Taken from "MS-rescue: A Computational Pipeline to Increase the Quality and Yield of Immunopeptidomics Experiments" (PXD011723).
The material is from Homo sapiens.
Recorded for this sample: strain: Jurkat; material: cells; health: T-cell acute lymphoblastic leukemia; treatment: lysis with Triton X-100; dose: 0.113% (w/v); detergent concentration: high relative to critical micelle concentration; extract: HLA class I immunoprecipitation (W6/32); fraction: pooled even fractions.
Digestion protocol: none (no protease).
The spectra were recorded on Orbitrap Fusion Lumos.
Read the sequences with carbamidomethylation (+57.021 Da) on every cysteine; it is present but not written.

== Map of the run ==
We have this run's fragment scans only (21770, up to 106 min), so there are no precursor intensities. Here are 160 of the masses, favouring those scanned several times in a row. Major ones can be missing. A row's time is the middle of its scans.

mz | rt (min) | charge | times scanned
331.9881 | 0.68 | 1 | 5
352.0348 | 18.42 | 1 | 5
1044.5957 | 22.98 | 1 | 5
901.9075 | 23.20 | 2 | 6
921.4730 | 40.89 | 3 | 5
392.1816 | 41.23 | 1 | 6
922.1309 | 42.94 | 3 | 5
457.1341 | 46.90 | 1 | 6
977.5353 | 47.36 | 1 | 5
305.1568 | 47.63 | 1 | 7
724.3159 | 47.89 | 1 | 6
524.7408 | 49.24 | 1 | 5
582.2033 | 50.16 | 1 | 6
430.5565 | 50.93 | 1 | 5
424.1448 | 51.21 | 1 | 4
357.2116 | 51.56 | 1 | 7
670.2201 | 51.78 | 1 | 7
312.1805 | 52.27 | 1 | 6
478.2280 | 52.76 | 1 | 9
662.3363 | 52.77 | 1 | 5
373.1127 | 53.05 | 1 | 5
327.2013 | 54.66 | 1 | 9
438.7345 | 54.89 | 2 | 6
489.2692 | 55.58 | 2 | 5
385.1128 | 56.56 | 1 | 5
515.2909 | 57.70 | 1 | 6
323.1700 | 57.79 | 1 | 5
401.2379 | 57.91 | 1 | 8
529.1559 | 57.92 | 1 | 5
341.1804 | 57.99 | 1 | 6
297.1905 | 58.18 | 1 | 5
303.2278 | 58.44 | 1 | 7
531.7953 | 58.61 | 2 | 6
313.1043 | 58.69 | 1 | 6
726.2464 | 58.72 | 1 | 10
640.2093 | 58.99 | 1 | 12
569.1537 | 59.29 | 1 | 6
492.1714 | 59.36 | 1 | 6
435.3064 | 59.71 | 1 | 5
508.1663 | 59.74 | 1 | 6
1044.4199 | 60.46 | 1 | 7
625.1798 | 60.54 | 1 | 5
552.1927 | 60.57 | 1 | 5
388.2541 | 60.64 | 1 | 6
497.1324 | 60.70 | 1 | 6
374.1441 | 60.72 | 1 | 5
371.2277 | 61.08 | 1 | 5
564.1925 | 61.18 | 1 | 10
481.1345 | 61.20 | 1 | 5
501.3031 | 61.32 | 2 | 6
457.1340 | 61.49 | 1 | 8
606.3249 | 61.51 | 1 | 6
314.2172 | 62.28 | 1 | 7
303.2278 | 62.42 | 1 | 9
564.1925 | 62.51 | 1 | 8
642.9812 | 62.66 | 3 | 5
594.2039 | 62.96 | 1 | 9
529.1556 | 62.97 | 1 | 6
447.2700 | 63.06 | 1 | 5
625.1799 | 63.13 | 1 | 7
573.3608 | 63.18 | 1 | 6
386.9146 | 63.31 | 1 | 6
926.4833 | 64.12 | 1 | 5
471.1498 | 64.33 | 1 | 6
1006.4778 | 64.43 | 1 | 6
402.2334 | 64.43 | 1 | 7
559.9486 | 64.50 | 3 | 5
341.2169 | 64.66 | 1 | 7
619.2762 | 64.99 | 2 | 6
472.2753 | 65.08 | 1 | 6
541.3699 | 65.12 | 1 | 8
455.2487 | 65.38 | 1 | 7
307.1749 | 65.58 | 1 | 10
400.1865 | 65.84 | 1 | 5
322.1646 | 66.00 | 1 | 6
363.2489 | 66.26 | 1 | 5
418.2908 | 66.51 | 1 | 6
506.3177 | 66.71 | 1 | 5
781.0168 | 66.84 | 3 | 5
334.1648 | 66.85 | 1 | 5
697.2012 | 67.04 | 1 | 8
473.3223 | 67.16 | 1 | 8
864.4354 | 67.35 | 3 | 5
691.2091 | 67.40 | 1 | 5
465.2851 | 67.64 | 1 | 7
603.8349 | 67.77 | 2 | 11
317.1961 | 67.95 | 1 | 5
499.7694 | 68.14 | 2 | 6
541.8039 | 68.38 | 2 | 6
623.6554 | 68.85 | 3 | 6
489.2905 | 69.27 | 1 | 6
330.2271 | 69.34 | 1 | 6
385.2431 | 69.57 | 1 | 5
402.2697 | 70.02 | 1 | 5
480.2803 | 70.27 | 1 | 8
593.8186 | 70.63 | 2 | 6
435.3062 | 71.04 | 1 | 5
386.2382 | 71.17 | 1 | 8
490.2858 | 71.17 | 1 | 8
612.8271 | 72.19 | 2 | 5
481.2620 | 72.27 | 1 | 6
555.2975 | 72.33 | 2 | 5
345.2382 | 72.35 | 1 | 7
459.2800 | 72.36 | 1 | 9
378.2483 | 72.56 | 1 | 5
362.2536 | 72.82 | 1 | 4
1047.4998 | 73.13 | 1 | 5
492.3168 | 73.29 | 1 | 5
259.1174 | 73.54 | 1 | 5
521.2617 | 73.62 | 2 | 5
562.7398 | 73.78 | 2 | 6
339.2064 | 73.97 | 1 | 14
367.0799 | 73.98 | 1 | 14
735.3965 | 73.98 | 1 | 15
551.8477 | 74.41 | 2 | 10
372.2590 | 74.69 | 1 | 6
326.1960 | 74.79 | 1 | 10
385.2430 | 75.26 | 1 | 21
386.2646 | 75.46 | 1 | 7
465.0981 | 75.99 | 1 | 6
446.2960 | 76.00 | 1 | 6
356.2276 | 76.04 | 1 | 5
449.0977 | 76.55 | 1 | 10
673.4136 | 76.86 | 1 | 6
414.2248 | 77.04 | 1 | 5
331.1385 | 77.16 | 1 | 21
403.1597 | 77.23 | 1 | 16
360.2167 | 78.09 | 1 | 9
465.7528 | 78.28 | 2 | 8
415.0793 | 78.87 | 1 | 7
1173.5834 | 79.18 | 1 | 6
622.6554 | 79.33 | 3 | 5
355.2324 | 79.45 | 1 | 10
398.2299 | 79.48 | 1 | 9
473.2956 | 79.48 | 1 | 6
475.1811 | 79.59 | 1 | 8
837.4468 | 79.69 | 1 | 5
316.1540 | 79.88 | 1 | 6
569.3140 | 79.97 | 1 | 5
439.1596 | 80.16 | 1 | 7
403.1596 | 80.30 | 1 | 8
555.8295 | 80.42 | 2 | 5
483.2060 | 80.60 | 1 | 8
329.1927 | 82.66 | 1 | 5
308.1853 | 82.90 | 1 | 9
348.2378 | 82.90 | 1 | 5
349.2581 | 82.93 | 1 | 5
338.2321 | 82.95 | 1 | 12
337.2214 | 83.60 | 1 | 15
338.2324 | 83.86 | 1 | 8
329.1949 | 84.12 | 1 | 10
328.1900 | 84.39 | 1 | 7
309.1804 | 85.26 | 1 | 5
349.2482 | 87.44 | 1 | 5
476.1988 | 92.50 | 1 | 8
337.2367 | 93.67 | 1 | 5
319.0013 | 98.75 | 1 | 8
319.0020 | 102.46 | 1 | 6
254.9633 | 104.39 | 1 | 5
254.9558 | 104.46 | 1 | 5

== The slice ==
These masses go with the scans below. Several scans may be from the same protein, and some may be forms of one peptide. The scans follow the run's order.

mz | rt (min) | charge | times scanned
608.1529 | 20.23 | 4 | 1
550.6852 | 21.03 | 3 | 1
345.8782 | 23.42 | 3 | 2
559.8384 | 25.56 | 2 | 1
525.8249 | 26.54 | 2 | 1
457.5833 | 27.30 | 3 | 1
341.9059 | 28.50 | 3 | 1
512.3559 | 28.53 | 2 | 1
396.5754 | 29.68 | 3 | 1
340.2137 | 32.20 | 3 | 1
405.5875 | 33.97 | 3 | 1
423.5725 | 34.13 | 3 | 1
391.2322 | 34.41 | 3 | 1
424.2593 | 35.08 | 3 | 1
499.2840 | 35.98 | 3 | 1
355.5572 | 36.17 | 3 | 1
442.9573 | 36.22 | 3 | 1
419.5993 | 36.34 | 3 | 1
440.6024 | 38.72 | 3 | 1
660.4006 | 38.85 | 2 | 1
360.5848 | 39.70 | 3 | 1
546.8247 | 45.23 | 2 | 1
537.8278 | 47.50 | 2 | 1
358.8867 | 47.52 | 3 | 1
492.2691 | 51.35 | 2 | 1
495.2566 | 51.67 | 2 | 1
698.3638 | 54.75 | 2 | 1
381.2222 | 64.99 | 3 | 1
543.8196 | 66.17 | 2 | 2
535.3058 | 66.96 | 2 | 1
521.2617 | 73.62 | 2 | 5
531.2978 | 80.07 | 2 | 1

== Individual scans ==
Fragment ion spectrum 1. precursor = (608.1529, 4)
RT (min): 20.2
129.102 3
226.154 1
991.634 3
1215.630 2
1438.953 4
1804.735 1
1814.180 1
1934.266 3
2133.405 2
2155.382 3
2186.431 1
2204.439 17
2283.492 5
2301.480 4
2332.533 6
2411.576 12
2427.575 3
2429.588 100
Hits:
  PKAAKPKAAKPKAAKAKKAAAKKK (75%)
  KPKAAKPKAAKPKAAKAKKAAAKK (15%)
Matched peaks (first sequence):
  1438.953 y14
  1934.266 y19
  2133.405 y21
  2204.439 y22
  2332.533 y23
  226.154 b2
  991.634 b10
  1814.180 b18
  2155.382 b22
  2283.492 b23
  129.102 y1-H2O
  2429.588 precursor

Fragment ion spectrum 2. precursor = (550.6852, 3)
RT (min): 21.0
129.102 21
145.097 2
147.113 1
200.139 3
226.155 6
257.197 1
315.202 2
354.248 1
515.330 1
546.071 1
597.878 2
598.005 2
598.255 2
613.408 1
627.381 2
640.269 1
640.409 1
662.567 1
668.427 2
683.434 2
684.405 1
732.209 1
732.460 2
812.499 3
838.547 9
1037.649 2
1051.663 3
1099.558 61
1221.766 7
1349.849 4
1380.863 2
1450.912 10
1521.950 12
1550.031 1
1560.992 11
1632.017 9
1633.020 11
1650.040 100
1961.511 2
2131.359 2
Hits:
  KATKSPAKPKAVKPKA (99%)
Matched peaks:
  315.202 y3
  613.408 y6
  838.547 y8
  1221.766 y12
  1450.912 y14
  1521.950 y15
  200.139 b2
  684.405 b7
  812.499 b8
  1037.649 b10
  668.427 b13++
  1560.992 b15
  1650.040 precursor
  354.248 internal KPK

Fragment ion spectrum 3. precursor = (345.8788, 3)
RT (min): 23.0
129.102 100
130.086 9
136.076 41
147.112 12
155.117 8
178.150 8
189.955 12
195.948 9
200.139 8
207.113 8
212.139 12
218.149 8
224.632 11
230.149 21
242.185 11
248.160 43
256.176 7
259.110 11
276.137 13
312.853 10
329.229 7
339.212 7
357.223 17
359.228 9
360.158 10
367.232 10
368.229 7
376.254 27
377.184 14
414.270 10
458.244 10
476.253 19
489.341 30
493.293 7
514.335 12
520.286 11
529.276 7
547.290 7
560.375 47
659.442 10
Hits:
  KM(+15.99)TVALKTK (99%)
Matched peaks:
  147.112 y1
  248.160 y2
  376.254 y3
  489.341 y4
  560.375 y5
  659.442 y6
  276.137 b2
  377.184 b3
  476.253 b4
  547.290 b5
  129.102 y1-H2O
  130.086 y1-NH3
  230.149 y2-H2O
  359.228 y3-NH3
  212.139 b2-CH4SO
  259.110 b2-NH3
  360.158 b3-NH3
  458.244 b4-H2O
  529.276 b5-H2O
  242.185 internal LK
  414.270 internal ALKT

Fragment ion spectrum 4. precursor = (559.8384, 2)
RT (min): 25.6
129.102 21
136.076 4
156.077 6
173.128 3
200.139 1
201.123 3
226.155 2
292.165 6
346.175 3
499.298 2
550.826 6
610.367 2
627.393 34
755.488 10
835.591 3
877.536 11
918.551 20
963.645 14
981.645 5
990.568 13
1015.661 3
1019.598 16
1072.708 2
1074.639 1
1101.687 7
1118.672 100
Hits:
  VTYKPLRNK (99%)
Matched peaks:
  627.393 y5
  755.488 y6
  918.551 y7
  1019.598 y8
  201.123 b2
  129.102 y1-H2O
  610.367 y5-NH3
  346.175 b3-H2O
  173.128 a2
  550.826 precursor-H2O++
  1118.672 precursor
  136.076 imm(Y)

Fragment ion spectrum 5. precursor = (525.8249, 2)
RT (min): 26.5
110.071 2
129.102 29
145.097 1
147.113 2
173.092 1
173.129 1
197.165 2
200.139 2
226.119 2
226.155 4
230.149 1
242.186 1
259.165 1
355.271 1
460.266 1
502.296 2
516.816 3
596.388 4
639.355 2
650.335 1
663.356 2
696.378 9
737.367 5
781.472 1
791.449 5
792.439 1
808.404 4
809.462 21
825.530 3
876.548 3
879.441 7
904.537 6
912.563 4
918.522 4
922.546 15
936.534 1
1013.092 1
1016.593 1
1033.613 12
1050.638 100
Hits:
  KLLGHQNLK (99%)
Matched peaks:
  147.113 y1
  502.296 y4
  639.355 y5
  696.378 y6
  809.462 y7
  922.546 y8
  242.186 b2
  355.271 b3
  791.449 b7
  904.537 b8
  129.102 y1-H2O
  792.439 y7-NH3
  516.816 precursor-H2O++
  1050.638 precursor
  110.071 imm(H)

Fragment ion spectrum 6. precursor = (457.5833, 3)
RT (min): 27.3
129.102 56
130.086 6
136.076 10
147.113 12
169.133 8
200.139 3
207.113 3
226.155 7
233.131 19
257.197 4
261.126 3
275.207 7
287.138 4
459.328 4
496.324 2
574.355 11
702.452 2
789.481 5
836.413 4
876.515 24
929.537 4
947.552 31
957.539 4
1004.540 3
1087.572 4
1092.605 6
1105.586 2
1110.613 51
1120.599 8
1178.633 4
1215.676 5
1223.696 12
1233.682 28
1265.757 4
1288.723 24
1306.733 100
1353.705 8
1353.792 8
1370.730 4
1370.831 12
Hits:
  M(+15.99)IYASSKDAIKK (99%)
Matched peaks:
  147.113 y1
  275.207 y2
  459.328 y4
  574.355 y5
  702.452 y6
  789.481 y7
  876.515 y8
  947.552 y9
  1110.613 y10
  1223.696 y11
  261.126 b2
  129.102 y1-H2O
  130.086 y1-NH3
  257.197 y2-H2O
  929.537 y9-H2O
  1092.605 y10-H2O
  233.131 a2
  1370.730 precursor
  136.076 imm(Y)

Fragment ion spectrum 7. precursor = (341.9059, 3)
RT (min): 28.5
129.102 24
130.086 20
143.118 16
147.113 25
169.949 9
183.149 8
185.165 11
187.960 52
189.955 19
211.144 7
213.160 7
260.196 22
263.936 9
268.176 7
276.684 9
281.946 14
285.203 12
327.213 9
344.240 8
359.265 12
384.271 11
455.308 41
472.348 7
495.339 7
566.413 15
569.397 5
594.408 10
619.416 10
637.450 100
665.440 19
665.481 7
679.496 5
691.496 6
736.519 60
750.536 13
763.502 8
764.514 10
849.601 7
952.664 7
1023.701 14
Hits:
  AVRKPIVLK (99%)
Matched peaks:
  147.113 y1
  260.196 y2
  359.265 y3
  472.348 y4
  569.397 y5
  285.203 y5++
  952.664 y8
  327.213 b3
  455.308 b4
  276.684 b5++
  665.440 b6
  764.514 b7
  129.102 y1-H2O
  130.086 y1-NH3
  143.118 a2
  637.450 a6
  736.519 a7
  1023.701 precursor
  384.271 internal VRK
  495.339 internal RKPI

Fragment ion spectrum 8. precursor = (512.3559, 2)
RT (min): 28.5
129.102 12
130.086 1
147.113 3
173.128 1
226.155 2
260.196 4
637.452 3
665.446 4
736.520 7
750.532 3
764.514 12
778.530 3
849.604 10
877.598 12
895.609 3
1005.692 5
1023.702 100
The same neutral mass as scan 7, in a different charge state and at about the same time. The peaks in common include that scan's b6, b7, y1 and y2.
Hits:
  AVRKPIVLK (90%)
Matched peaks:
  147.113 y1
  260.196 y2
  665.446 b6
  764.514 b7
  877.598 b8
  129.102 y1-H2O
  130.086 y1-NH3
  637.452 a6
  736.520 a7
  849.604 a8
  1023.702 precursor

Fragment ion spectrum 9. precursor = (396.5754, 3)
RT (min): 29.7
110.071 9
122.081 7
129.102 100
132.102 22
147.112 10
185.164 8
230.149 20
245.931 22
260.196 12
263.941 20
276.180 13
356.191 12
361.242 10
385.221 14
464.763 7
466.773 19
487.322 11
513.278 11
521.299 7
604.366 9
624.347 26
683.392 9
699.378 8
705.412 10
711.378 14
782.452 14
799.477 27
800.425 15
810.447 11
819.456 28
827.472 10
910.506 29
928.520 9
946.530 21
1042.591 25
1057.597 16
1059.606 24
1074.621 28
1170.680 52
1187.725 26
Hits:
  KIRQDSVTKL (99%)
Matched peaks:
  132.102 y1
  260.196 y2
  361.242 y3
  946.530 y8
  1059.606 y9
  827.472 b7
  928.520 b8
  464.763 b8++
  1042.591 y9-NH3
  624.347 b5-NH3
  711.378 b6-NH3
  356.191 b6-NH3++
  810.447 b7-NH3
  910.506 b8-H2O
  799.477 a7
  513.278 internal IRQD

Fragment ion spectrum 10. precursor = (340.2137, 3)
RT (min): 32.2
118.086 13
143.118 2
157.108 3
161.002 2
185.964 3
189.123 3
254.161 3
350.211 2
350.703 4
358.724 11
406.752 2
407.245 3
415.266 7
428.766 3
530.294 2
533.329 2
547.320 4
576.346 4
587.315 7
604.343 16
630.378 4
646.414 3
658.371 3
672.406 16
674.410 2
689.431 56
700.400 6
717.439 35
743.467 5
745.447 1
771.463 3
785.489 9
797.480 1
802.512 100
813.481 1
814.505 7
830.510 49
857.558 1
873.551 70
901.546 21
Hits:
  RPHRGILAV (99%)
Matched peaks:
  118.086 y1
  189.123 y2
  254.161 b2
  547.320 b4
  604.343 b5
  830.510 b7
  901.546 b8
  530.294 b4-NH3
  587.315 b5-NH3
  700.400 b6-NH3
  350.211 b6-H2O++
  350.703 b6-NH3++
  813.481 b7-NH3
  406.752 b7-H2O++
  407.245 b7-NH3++
  576.346 a5
  802.512 a7
  873.551 a8
  674.410 internal PHRGIL

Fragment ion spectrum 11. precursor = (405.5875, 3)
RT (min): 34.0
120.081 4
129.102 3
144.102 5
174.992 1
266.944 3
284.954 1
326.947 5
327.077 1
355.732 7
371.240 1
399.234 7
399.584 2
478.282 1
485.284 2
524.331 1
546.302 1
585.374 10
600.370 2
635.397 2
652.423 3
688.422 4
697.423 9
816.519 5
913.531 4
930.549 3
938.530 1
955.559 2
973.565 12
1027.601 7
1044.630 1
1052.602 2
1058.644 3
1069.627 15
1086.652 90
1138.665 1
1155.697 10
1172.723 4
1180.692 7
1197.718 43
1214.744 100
Hits:
  RLEFPRRLK (90%)
Matched peaks:
  816.519 y6
  1058.644 y8
  399.234 b3
  546.302 b4
  955.559 b7
  478.282 b7++
  129.102 y1-H2O
  652.423 y5-NH3
  938.530 b7-NH3
  371.240 a3
  399.584 precursor-H2O+++
  1214.744 precursor
  120.081 imm(F)

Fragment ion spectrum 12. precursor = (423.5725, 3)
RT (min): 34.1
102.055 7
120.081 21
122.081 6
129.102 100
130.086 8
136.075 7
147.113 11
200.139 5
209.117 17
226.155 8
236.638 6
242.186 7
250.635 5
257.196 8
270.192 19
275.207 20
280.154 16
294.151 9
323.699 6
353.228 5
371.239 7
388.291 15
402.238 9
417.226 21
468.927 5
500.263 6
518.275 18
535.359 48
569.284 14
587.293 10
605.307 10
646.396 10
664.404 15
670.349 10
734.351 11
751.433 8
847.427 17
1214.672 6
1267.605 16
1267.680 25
Hits:
  RLM(+15.99)TSEFLKK (99%)
Matched peaks:
  147.113 y1
  275.207 y2
  388.291 y3
  535.359 y4
  664.404 y5
  751.433 y6
  500.263 y8++
  270.192 b2
  417.226 b3
  209.117 b3++
  518.275 b4
  605.307 b5
  734.351 b6
  129.102 y1-H2O
  130.086 y1-NH3
  257.196 y2-H2O
  646.396 y5-H2O
  323.699 y5-H2O++
  353.228 b3-CH4SO
  250.635 b4-H2O++
  587.293 b5-H2O
  294.151 b5-H2O++
  670.349 b6-CH4SO
  402.238 precursor-CH4SO+++
  242.186 internal LK
  102.055 imm(E)
  120.081 imm(F)

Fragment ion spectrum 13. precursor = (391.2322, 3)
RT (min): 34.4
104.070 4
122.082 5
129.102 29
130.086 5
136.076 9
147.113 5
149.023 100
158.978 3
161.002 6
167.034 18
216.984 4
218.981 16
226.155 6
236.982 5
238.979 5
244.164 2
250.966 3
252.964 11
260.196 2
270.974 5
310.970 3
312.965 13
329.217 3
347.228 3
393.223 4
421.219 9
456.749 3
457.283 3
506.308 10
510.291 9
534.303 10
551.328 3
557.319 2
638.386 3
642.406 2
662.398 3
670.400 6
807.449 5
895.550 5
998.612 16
Hits:
  RTYLKYSIK (99%)
Matched peaks:
  147.113 y1
  260.196 y2
  347.228 y3
  510.291 y4
  638.386 y5
  421.219 b3
  534.303 b4
  662.398 b5
  456.749 b7++
  129.102 y1-H2O
  130.086 y1-NH3
  329.217 y3-H2O
  807.449 b6-H2O
  393.223 a3
  506.308 a4
  136.076 imm(Y)

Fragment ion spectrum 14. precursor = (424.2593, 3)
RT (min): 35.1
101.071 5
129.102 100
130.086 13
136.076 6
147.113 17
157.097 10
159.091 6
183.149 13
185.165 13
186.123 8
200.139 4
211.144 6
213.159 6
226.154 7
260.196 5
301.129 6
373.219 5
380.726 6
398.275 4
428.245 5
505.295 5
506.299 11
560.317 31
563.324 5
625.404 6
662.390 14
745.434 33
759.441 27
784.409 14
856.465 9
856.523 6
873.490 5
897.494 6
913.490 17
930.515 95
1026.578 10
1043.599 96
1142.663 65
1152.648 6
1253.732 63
Hits:
  KVLGQGKWNLK (99%)
Matched peaks:
  147.113 y1
  260.196 y2
  560.317 y4
  745.434 y6
  373.219 y6++
  873.490 y7
  930.515 y8
  1043.599 y9
  1142.663 y10
  398.275 b4
  129.102 y1-H2O
  130.086 y1-NH3
  856.465 y7-NH3
  913.490 y8-NH3
  1026.578 y9-NH3
  563.324 y10-NH3++
  211.144 b2-NH3
  185.165 internal VL-CO
  186.123 internal GK
  213.159 internal VL
  301.129 internal WN
  101.071 imm(Q)
  159.091 imm(W)

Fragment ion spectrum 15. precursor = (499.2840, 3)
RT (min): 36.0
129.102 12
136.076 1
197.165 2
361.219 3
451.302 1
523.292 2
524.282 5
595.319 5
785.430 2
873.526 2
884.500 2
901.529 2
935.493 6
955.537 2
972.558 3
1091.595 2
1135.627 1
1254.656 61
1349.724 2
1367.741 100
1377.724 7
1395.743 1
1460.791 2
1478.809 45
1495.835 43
Hits:
  KLYRPGSVAYVSR (99%)
Matched peaks:
  361.219 y3
  524.282 y4
  595.319 y5
  935.493 y9
  1091.595 y10
  1254.656 y11
  1367.741 y12
  901.529 b8
  972.558 b9
  1135.627 b10
  1349.724 y12-H2O
  785.430 b7-NH3
  884.500 b8-NH3
  955.537 b9-NH3
  873.526 a8
  1495.835 precursor
  136.076 imm(Y)

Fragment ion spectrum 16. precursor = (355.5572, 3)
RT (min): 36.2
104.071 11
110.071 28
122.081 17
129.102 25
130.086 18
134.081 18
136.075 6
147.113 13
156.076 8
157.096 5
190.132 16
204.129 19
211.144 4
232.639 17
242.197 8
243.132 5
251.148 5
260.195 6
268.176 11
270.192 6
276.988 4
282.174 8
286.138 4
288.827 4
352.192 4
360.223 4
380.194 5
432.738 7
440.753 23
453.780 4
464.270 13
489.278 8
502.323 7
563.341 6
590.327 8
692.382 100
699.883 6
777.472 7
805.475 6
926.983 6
Hits:
  RLHGVELLK (99%)
Matched peaks:
  147.113 y1
  260.195 y2
  502.323 y4
  270.192 b2
  204.129 b3++
  464.270 b4
  232.639 b4++
  563.341 b5
  282.174 b5++
  692.382 b6
  129.102 y1-H2O
  130.086 y1-NH3
  242.197 a2
  157.096 internal GV
  243.132 internal EL
  251.148 internal LH
  286.138 internal GVE
  110.071 imm(H)

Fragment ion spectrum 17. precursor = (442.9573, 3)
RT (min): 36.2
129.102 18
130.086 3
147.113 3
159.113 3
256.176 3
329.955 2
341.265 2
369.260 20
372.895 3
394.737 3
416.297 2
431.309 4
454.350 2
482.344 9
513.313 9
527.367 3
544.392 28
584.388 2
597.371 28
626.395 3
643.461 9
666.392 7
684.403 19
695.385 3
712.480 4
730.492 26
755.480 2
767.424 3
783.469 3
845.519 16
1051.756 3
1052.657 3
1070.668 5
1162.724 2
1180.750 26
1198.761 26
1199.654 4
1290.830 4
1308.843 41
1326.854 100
Hits:
  RVLIDSVLRKK (99%)
Matched peaks:
  147.113 y1
  431.309 y3
  544.392 y4
  643.461 y5
  730.492 y6
  845.519 y7
  256.176 b2
  369.260 b3
  482.344 b4
  597.371 b5
  684.403 b6
  783.469 b7
  1052.657 b9
  1180.750 b10
  129.102 y1-H2O
  130.086 y1-NH3
  527.367 y4-NH3
  712.480 y6-H2O
  666.392 b6-H2O
  341.265 a3
  454.350 a4
  755.480 a7
  1326.854 precursor

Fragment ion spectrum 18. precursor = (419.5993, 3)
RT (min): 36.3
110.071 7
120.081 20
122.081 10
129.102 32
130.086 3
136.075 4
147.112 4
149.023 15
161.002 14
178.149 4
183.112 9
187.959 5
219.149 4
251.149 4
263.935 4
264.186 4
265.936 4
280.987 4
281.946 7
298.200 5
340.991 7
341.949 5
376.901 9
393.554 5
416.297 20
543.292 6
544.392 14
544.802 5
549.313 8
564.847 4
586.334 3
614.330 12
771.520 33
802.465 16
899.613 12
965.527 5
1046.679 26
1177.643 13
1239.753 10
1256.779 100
Hits:
  (-17.03)-QVFKGAVKIRK (99%)
Matched peaks:
  147.112 y1
  416.297 y3
  544.392 y4
  771.520 y7
  899.613 y8
  1046.679 y9
  543.292 b5
  614.330 b6
  129.102 y1-H2O
  130.086 y1-NH3
  264.186 y4-NH3++
  183.112 a2
  586.334 a6
  1256.779 precursor
  120.081 imm(F)

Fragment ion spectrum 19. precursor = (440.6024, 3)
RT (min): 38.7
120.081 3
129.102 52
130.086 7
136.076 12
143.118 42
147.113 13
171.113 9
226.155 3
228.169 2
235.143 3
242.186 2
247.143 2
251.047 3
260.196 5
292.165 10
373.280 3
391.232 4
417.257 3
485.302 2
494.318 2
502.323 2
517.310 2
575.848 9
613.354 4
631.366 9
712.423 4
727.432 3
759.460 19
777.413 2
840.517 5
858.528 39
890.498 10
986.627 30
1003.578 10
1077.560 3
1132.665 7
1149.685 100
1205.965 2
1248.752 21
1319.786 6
Hits:
  AVYKVKEELLK (99%)
Matched peaks:
  147.113 y1
  260.196 y2
  373.280 y3
  502.323 y4
  631.366 y5
  759.460 y6
  858.528 y7
  986.627 y8
  1149.685 y9
  1248.752 y10
  171.113 b2
  129.102 y1-H2O
  130.086 y1-NH3
  242.186 y2-H2O
  613.354 y5-H2O
  840.517 y7-H2O
  1132.665 y9-NH3
  143.118 a2
  1319.786 precursor
  228.169 internal KV
  292.165 internal YK
  391.232 internal VYK
  136.076 imm(Y)

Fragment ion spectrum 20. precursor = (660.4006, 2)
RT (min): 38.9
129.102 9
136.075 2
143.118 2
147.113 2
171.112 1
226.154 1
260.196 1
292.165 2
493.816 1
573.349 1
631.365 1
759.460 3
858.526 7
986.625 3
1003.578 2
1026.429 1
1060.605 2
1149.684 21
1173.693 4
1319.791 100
Same neutral mass as scan 19, in a different charge state and at about the same time. The peaks in common include scan 19's b2, y1, y2, y5, y6, y7, y8 and y9.
Hits:
  AVYKVKEELLK (99%)
Matched peaks:
  147.113 y1
  260.196 y2
  631.365 y5
  759.460 y6
  858.526 y7
  986.625 y8
  493.816 y8++
  1149.684 y9
  171.112 b2
  1060.605 b9
  1173.693 b10
  129.102 y1-H2O
  143.118 a2
  1319.791 precursor
  136.075 imm(Y)

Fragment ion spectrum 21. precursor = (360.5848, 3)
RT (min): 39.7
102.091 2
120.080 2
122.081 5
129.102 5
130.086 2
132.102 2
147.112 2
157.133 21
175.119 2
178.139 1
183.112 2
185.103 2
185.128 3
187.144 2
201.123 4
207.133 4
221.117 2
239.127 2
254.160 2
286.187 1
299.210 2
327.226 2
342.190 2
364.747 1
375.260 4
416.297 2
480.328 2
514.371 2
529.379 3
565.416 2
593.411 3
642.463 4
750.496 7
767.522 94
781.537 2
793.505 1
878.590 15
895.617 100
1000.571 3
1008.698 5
Hits:
  ALPRLIIRK (99%)
Matched peaks:
  147.112 y1
  416.297 y3
  529.379 y4
  642.463 y5
  895.617 y7
  299.210 y7+++
  1008.698 y8
  185.128 b2
  129.102 y1-H2O
  130.086 y1-NH3
  286.187 y2-NH3
  781.537 y6-NH3
  878.590 y7-NH3
  157.133 a2
  254.160 internal PR
  480.328 internal LPRL
  593.411 internal PRLII

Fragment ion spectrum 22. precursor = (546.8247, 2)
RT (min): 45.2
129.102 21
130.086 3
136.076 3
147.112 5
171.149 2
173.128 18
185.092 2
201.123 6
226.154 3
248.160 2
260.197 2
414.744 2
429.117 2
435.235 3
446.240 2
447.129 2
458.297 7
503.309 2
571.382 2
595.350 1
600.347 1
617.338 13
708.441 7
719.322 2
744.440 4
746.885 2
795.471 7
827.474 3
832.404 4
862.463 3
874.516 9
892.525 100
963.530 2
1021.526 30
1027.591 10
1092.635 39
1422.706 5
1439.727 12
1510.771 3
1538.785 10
Hits:
  SLPSHLPLTK (99%)
Matched peaks:
  147.112 y1
  248.160 y2
  458.297 y4
  571.382 y5
  708.441 y6
  795.471 y7
  892.525 y8
  503.309 y9++
  201.123 b2
  129.102 y1-H2O
  130.086 y1-NH3
  874.516 y8-H2O
  617.338 b6-H2O
  827.474 b8-H2O
  173.128 a2
  1092.635 precursor
  185.092 internal PS
  435.235 internal LPSH

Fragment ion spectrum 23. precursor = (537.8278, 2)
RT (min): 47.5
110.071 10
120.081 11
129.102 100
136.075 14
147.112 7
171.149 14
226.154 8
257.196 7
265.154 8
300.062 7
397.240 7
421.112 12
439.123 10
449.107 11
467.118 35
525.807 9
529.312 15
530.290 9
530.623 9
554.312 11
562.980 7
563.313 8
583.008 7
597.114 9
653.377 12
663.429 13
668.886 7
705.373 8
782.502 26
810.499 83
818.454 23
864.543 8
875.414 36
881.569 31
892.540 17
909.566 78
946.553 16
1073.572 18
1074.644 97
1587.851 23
Hits:
  KKIGVHFVF (99%)
Matched peaks:
  265.154 y2
  705.373 y6
  818.454 y7
  946.553 y8
  257.196 b2
  663.429 b6
  810.499 b7
  909.566 b8
  397.240 b7-NH3++
  892.540 b8-NH3
  782.502 a7
  881.569 a8
  529.312 precursor-NH3++
  1074.644 precursor
  110.071 imm(H)
  120.081 imm(F)

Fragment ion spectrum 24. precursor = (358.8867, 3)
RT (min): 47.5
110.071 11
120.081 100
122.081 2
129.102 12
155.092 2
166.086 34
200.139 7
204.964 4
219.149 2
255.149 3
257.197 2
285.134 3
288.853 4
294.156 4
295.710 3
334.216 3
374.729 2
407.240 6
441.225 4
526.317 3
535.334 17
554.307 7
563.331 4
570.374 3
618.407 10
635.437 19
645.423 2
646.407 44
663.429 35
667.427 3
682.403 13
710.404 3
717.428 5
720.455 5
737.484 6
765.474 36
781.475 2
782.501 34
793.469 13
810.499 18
The same neutral mass as scan 23, at another charge and at about the same time. Recurring here: scan 23's b2, b6 and b7.
Hits:
  KKIGVHFVF (95%)
Matched peaks:
  166.086 y1
  257.197 b2
  129.102 b2++
  663.429 b6
  810.499 b7
  645.423 b6-H2O
  646.407 b6-NH3
  793.469 b7-NH3
  635.437 a6
  782.501 a7
  285.134 internal HF
  294.156 internal GVH
  407.240 internal IGVH
  441.225 internal GVHF
  110.071 imm(H)
  120.081 imm(F)

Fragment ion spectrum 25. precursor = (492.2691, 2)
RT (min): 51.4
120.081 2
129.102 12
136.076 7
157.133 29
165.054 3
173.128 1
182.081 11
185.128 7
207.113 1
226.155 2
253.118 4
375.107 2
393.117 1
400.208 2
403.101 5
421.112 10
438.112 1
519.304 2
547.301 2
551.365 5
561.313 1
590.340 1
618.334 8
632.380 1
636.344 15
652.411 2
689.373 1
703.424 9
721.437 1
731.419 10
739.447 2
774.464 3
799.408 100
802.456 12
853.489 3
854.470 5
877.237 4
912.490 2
Hits:
  AIYGRGIAY (99%)
Matched peaks:
  182.081 y1
  253.118 y2
  636.344 y6
  799.408 y7
  400.208 y7++
  912.490 y8
  185.128 b2
  561.313 b5
  618.334 b6
  731.419 b7
  802.456 b8
  157.133 a2
  590.340 a6
  703.424 a7
  774.464 a8
  136.076 imm(Y)

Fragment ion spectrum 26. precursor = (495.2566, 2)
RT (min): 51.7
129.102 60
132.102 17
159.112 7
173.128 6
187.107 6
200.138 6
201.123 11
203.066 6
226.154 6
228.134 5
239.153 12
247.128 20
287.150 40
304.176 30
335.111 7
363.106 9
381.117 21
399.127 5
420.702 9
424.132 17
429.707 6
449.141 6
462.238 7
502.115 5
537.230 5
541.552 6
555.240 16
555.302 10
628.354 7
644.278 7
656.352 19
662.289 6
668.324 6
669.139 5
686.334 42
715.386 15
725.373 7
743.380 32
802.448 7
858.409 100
Hits:
  FRPPGTSDL (99%)
Matched peaks:
  132.102 y1
  247.128 y2
  686.334 y7
  304.176 b2
  555.302 b5
  656.352 b6
  743.380 b7
  858.409 b8
  429.707 b8++
  668.324 y7-H2O
  287.150 b2-NH3
  725.373 b7-H2O
  420.702 b8-H2O++
  628.354 a6
  715.386 a7
  203.066 internal SD
  555.240 internal PPGTSD

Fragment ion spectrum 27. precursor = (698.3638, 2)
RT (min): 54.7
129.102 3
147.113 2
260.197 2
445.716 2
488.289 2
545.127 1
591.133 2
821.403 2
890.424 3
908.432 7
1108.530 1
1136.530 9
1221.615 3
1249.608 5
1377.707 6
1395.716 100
Hits:
  RQGNFFASPMLK (90%)
Matched peaks:
  147.113 y1
  260.197 y2
  488.289 y4
  821.403 b7
  908.432 b8
  1136.530 b10
  1249.608 b11
  129.102 y1-H2O
  1221.615 y11-H2O
  890.424 b8-H2O
  445.716 b8-H2O++
  1108.530 a10
  1395.716 precursor

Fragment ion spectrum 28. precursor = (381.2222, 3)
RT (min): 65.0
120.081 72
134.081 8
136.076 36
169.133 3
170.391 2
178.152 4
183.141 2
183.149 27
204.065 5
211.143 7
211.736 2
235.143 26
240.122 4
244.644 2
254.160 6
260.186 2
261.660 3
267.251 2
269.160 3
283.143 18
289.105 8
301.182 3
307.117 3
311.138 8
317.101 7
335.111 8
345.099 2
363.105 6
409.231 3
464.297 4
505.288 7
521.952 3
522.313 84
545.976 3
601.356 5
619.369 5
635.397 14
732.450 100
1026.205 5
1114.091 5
Hits:
  FYVPLPRHL (99%)
Matched peaks:
  269.160 y2
  522.313 y4
  261.660 y4++
  635.397 y5
  732.450 y6
  311.138 b2
  505.288 y4-NH3
  283.143 a2
  183.149 internal PL-CO
  211.143 internal PL
  254.160 internal PR
  464.297 internal PLPR
  601.356 internal PLPRH
  120.081 imm(F)
  136.076 imm(Y)

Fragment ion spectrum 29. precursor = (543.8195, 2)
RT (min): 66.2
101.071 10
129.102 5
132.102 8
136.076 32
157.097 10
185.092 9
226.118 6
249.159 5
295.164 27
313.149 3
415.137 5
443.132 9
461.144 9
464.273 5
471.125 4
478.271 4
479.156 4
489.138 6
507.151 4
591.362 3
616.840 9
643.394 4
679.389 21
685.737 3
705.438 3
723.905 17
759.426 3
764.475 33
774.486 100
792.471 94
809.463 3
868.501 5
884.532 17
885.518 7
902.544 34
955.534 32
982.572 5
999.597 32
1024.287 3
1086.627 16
Hits:
  SPQPRLIYL (99%)
Matched peaks:
  132.102 y1
  295.164 y2
  774.486 y6
  902.544 y7
  999.597 y8
  185.092 b2
  313.149 b3
  679.389 b6
  792.471 b7
  955.534 b8
  478.271 b8++
  885.518 y7-NH3
  982.572 y8-NH3
  157.097 a2
  764.475 a7
  1086.627 precursor
  226.118 internal PQ
  643.394 internal PRLIY
  705.438 internal PQPRLI
  101.071 imm(Q)
  136.076 imm(Y)

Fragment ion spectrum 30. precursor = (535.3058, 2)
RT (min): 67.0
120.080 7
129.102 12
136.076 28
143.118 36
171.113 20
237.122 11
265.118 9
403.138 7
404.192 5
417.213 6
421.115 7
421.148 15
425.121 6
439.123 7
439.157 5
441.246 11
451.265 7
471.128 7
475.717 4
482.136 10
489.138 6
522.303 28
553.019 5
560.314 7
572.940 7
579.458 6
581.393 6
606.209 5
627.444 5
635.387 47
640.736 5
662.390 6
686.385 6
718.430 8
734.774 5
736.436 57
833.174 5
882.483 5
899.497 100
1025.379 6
Hits:
  AVYTIALRY (99%)
Matched peaks:
  451.265 y3
  522.303 y4
  635.387 y5
  736.436 y6
  899.497 y7
  171.113 b2
  718.430 y6-H2O
  441.246 y7-H2O++
  417.213 b4-H2O
  143.118 a2
  237.122 internal YT-CO
  265.118 internal YT
  136.076 imm(Y)

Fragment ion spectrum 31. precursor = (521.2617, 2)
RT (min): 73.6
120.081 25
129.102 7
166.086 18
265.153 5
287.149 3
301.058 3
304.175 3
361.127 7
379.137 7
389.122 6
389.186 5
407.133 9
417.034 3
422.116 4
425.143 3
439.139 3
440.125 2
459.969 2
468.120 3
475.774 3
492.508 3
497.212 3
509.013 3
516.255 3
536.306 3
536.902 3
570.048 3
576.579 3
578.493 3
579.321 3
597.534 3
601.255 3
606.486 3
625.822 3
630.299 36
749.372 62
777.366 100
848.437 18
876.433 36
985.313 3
Hits:
  FRPDNFVF (90%)
Matched peaks:
  166.086 y1
  265.153 y2
  304.175 b2
  516.255 b4
  630.299 b5
  777.366 b6
  389.186 b6++
  876.433 b7
  287.149 b2-NH3
  749.372 a6
  848.437 a7
  120.081 imm(F)

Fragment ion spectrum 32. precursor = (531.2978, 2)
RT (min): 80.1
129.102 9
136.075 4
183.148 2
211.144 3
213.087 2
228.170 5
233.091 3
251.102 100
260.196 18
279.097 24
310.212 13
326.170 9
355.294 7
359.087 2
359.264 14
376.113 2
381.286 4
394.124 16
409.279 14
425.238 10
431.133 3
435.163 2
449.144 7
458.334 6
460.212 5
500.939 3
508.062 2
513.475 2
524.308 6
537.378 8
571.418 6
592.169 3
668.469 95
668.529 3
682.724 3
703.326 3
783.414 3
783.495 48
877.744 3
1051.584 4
Hits:
  DYDPLVVKL (99%)
Matched peaks:
  260.196 y2
  359.264 y3
  458.334 y4
  571.418 y5
  668.469 y6
  783.495 y7
  279.097 b2
  394.124 b3
  703.326 b6
  376.113 b3-H2O
  251.102 a2
  183.148 internal PL-CO
  211.144 internal PL
  213.087 internal DP
  228.170 internal VK
  310.212 internal PLV
  326.170 internal DPL
  409.279 internal PLVV
  425.238 internal DPLV
  537.378 internal PLVVK
  136.075 imm(Y)

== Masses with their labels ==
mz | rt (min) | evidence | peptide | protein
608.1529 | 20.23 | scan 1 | PKAAKPKAAKPKAAKAKKAAAKKK (uncertain) | H1-5, if the peptide is right
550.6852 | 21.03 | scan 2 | KATKSPAKPKAVKPKA | H1-5
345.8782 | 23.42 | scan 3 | KM(+15.99)TVALKTK | TBC1D23
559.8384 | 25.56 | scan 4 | VTYKPLRNK | CIAO3
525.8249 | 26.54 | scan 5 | KLLGHQNLK | HMMR
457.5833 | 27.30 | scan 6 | M(+15.99)IYASSKDAIKK | CFL1 (or a close relative)
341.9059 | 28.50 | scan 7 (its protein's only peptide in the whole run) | AVRKPIVLK | CDCA5 (rests on one peptide)
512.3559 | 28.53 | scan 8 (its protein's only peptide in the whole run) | AVRKPIVLK | CDCA5 (rests on one peptide)
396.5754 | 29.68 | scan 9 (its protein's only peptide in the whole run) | KIRQDSVTKL | HSF1 (rests on one peptide)
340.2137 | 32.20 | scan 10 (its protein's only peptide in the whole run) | RPHRGILAV | MYO1G (rests on one peptide)
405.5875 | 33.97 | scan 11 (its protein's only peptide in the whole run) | RLEFPRRLK | PPM1M (rests on one peptide)
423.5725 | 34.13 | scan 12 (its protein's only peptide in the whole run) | RLM(+15.99)TSEFLKK | MAP9 (rests on one peptide)
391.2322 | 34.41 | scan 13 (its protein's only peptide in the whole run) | RTYLKYSIK | H1-10 (rests on one peptide)
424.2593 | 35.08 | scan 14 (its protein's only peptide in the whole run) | KVLGQGKWNLK | CCNB2 (rests on one peptide)
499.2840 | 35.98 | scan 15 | KLYRPGSVAYVSR | ACLY
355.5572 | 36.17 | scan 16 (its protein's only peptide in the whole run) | RLHGVELLK | TRPM7 (rests on one peptide)
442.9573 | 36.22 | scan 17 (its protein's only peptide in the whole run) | RVLIDSVLRKK | DHX29 (rests on one peptide)
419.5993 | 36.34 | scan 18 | (-17.03)-QVFKGAVKIRK | FDFT1
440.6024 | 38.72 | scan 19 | AVYKVKEELLK | ATF7IP
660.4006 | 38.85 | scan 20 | AVYKVKEELLK | ATF7IP
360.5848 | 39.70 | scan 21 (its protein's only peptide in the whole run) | ALPRLIIRK | RBPJ (rests on one peptide)
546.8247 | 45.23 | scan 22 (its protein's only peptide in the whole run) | SLPSHLPLTK | CREB3L4 (rests on one peptide)
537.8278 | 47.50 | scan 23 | KKIGVHFVF | CIAO3
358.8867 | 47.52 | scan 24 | KKIGVHFVF | CIAO3
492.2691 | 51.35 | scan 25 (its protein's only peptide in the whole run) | AIYGRGIAY | TTC13 (rests on one peptide)
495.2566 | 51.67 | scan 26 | FRPPGTSDL | PATZ1
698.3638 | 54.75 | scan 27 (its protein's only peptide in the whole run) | RQGNFFASPMLK | RACGAP1 (rests on one peptide)
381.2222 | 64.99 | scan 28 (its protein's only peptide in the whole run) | FYVPLPRHL | TMX4 (rests on one peptide)
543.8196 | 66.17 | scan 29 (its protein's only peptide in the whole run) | SPQPRLIYL | ADIPOR1 (rests on one peptide)
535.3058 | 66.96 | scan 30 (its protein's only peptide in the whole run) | AVYTIALRY | SLC35A1 (rests on one peptide)
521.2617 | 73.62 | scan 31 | FRPDNFVF | TUBB (or a close relative)
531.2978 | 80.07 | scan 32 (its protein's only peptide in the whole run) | DYDPLVVKL | EXOC4 (rests on one peptide)

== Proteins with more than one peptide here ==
- Scans 4, 23 and 24: 2 peptides of Cytosolic iron-sulfur assembly component 3 (CIAO3, Q9H6Q4). These scans cover residues 144-152 and 339-347 of its 476 residues.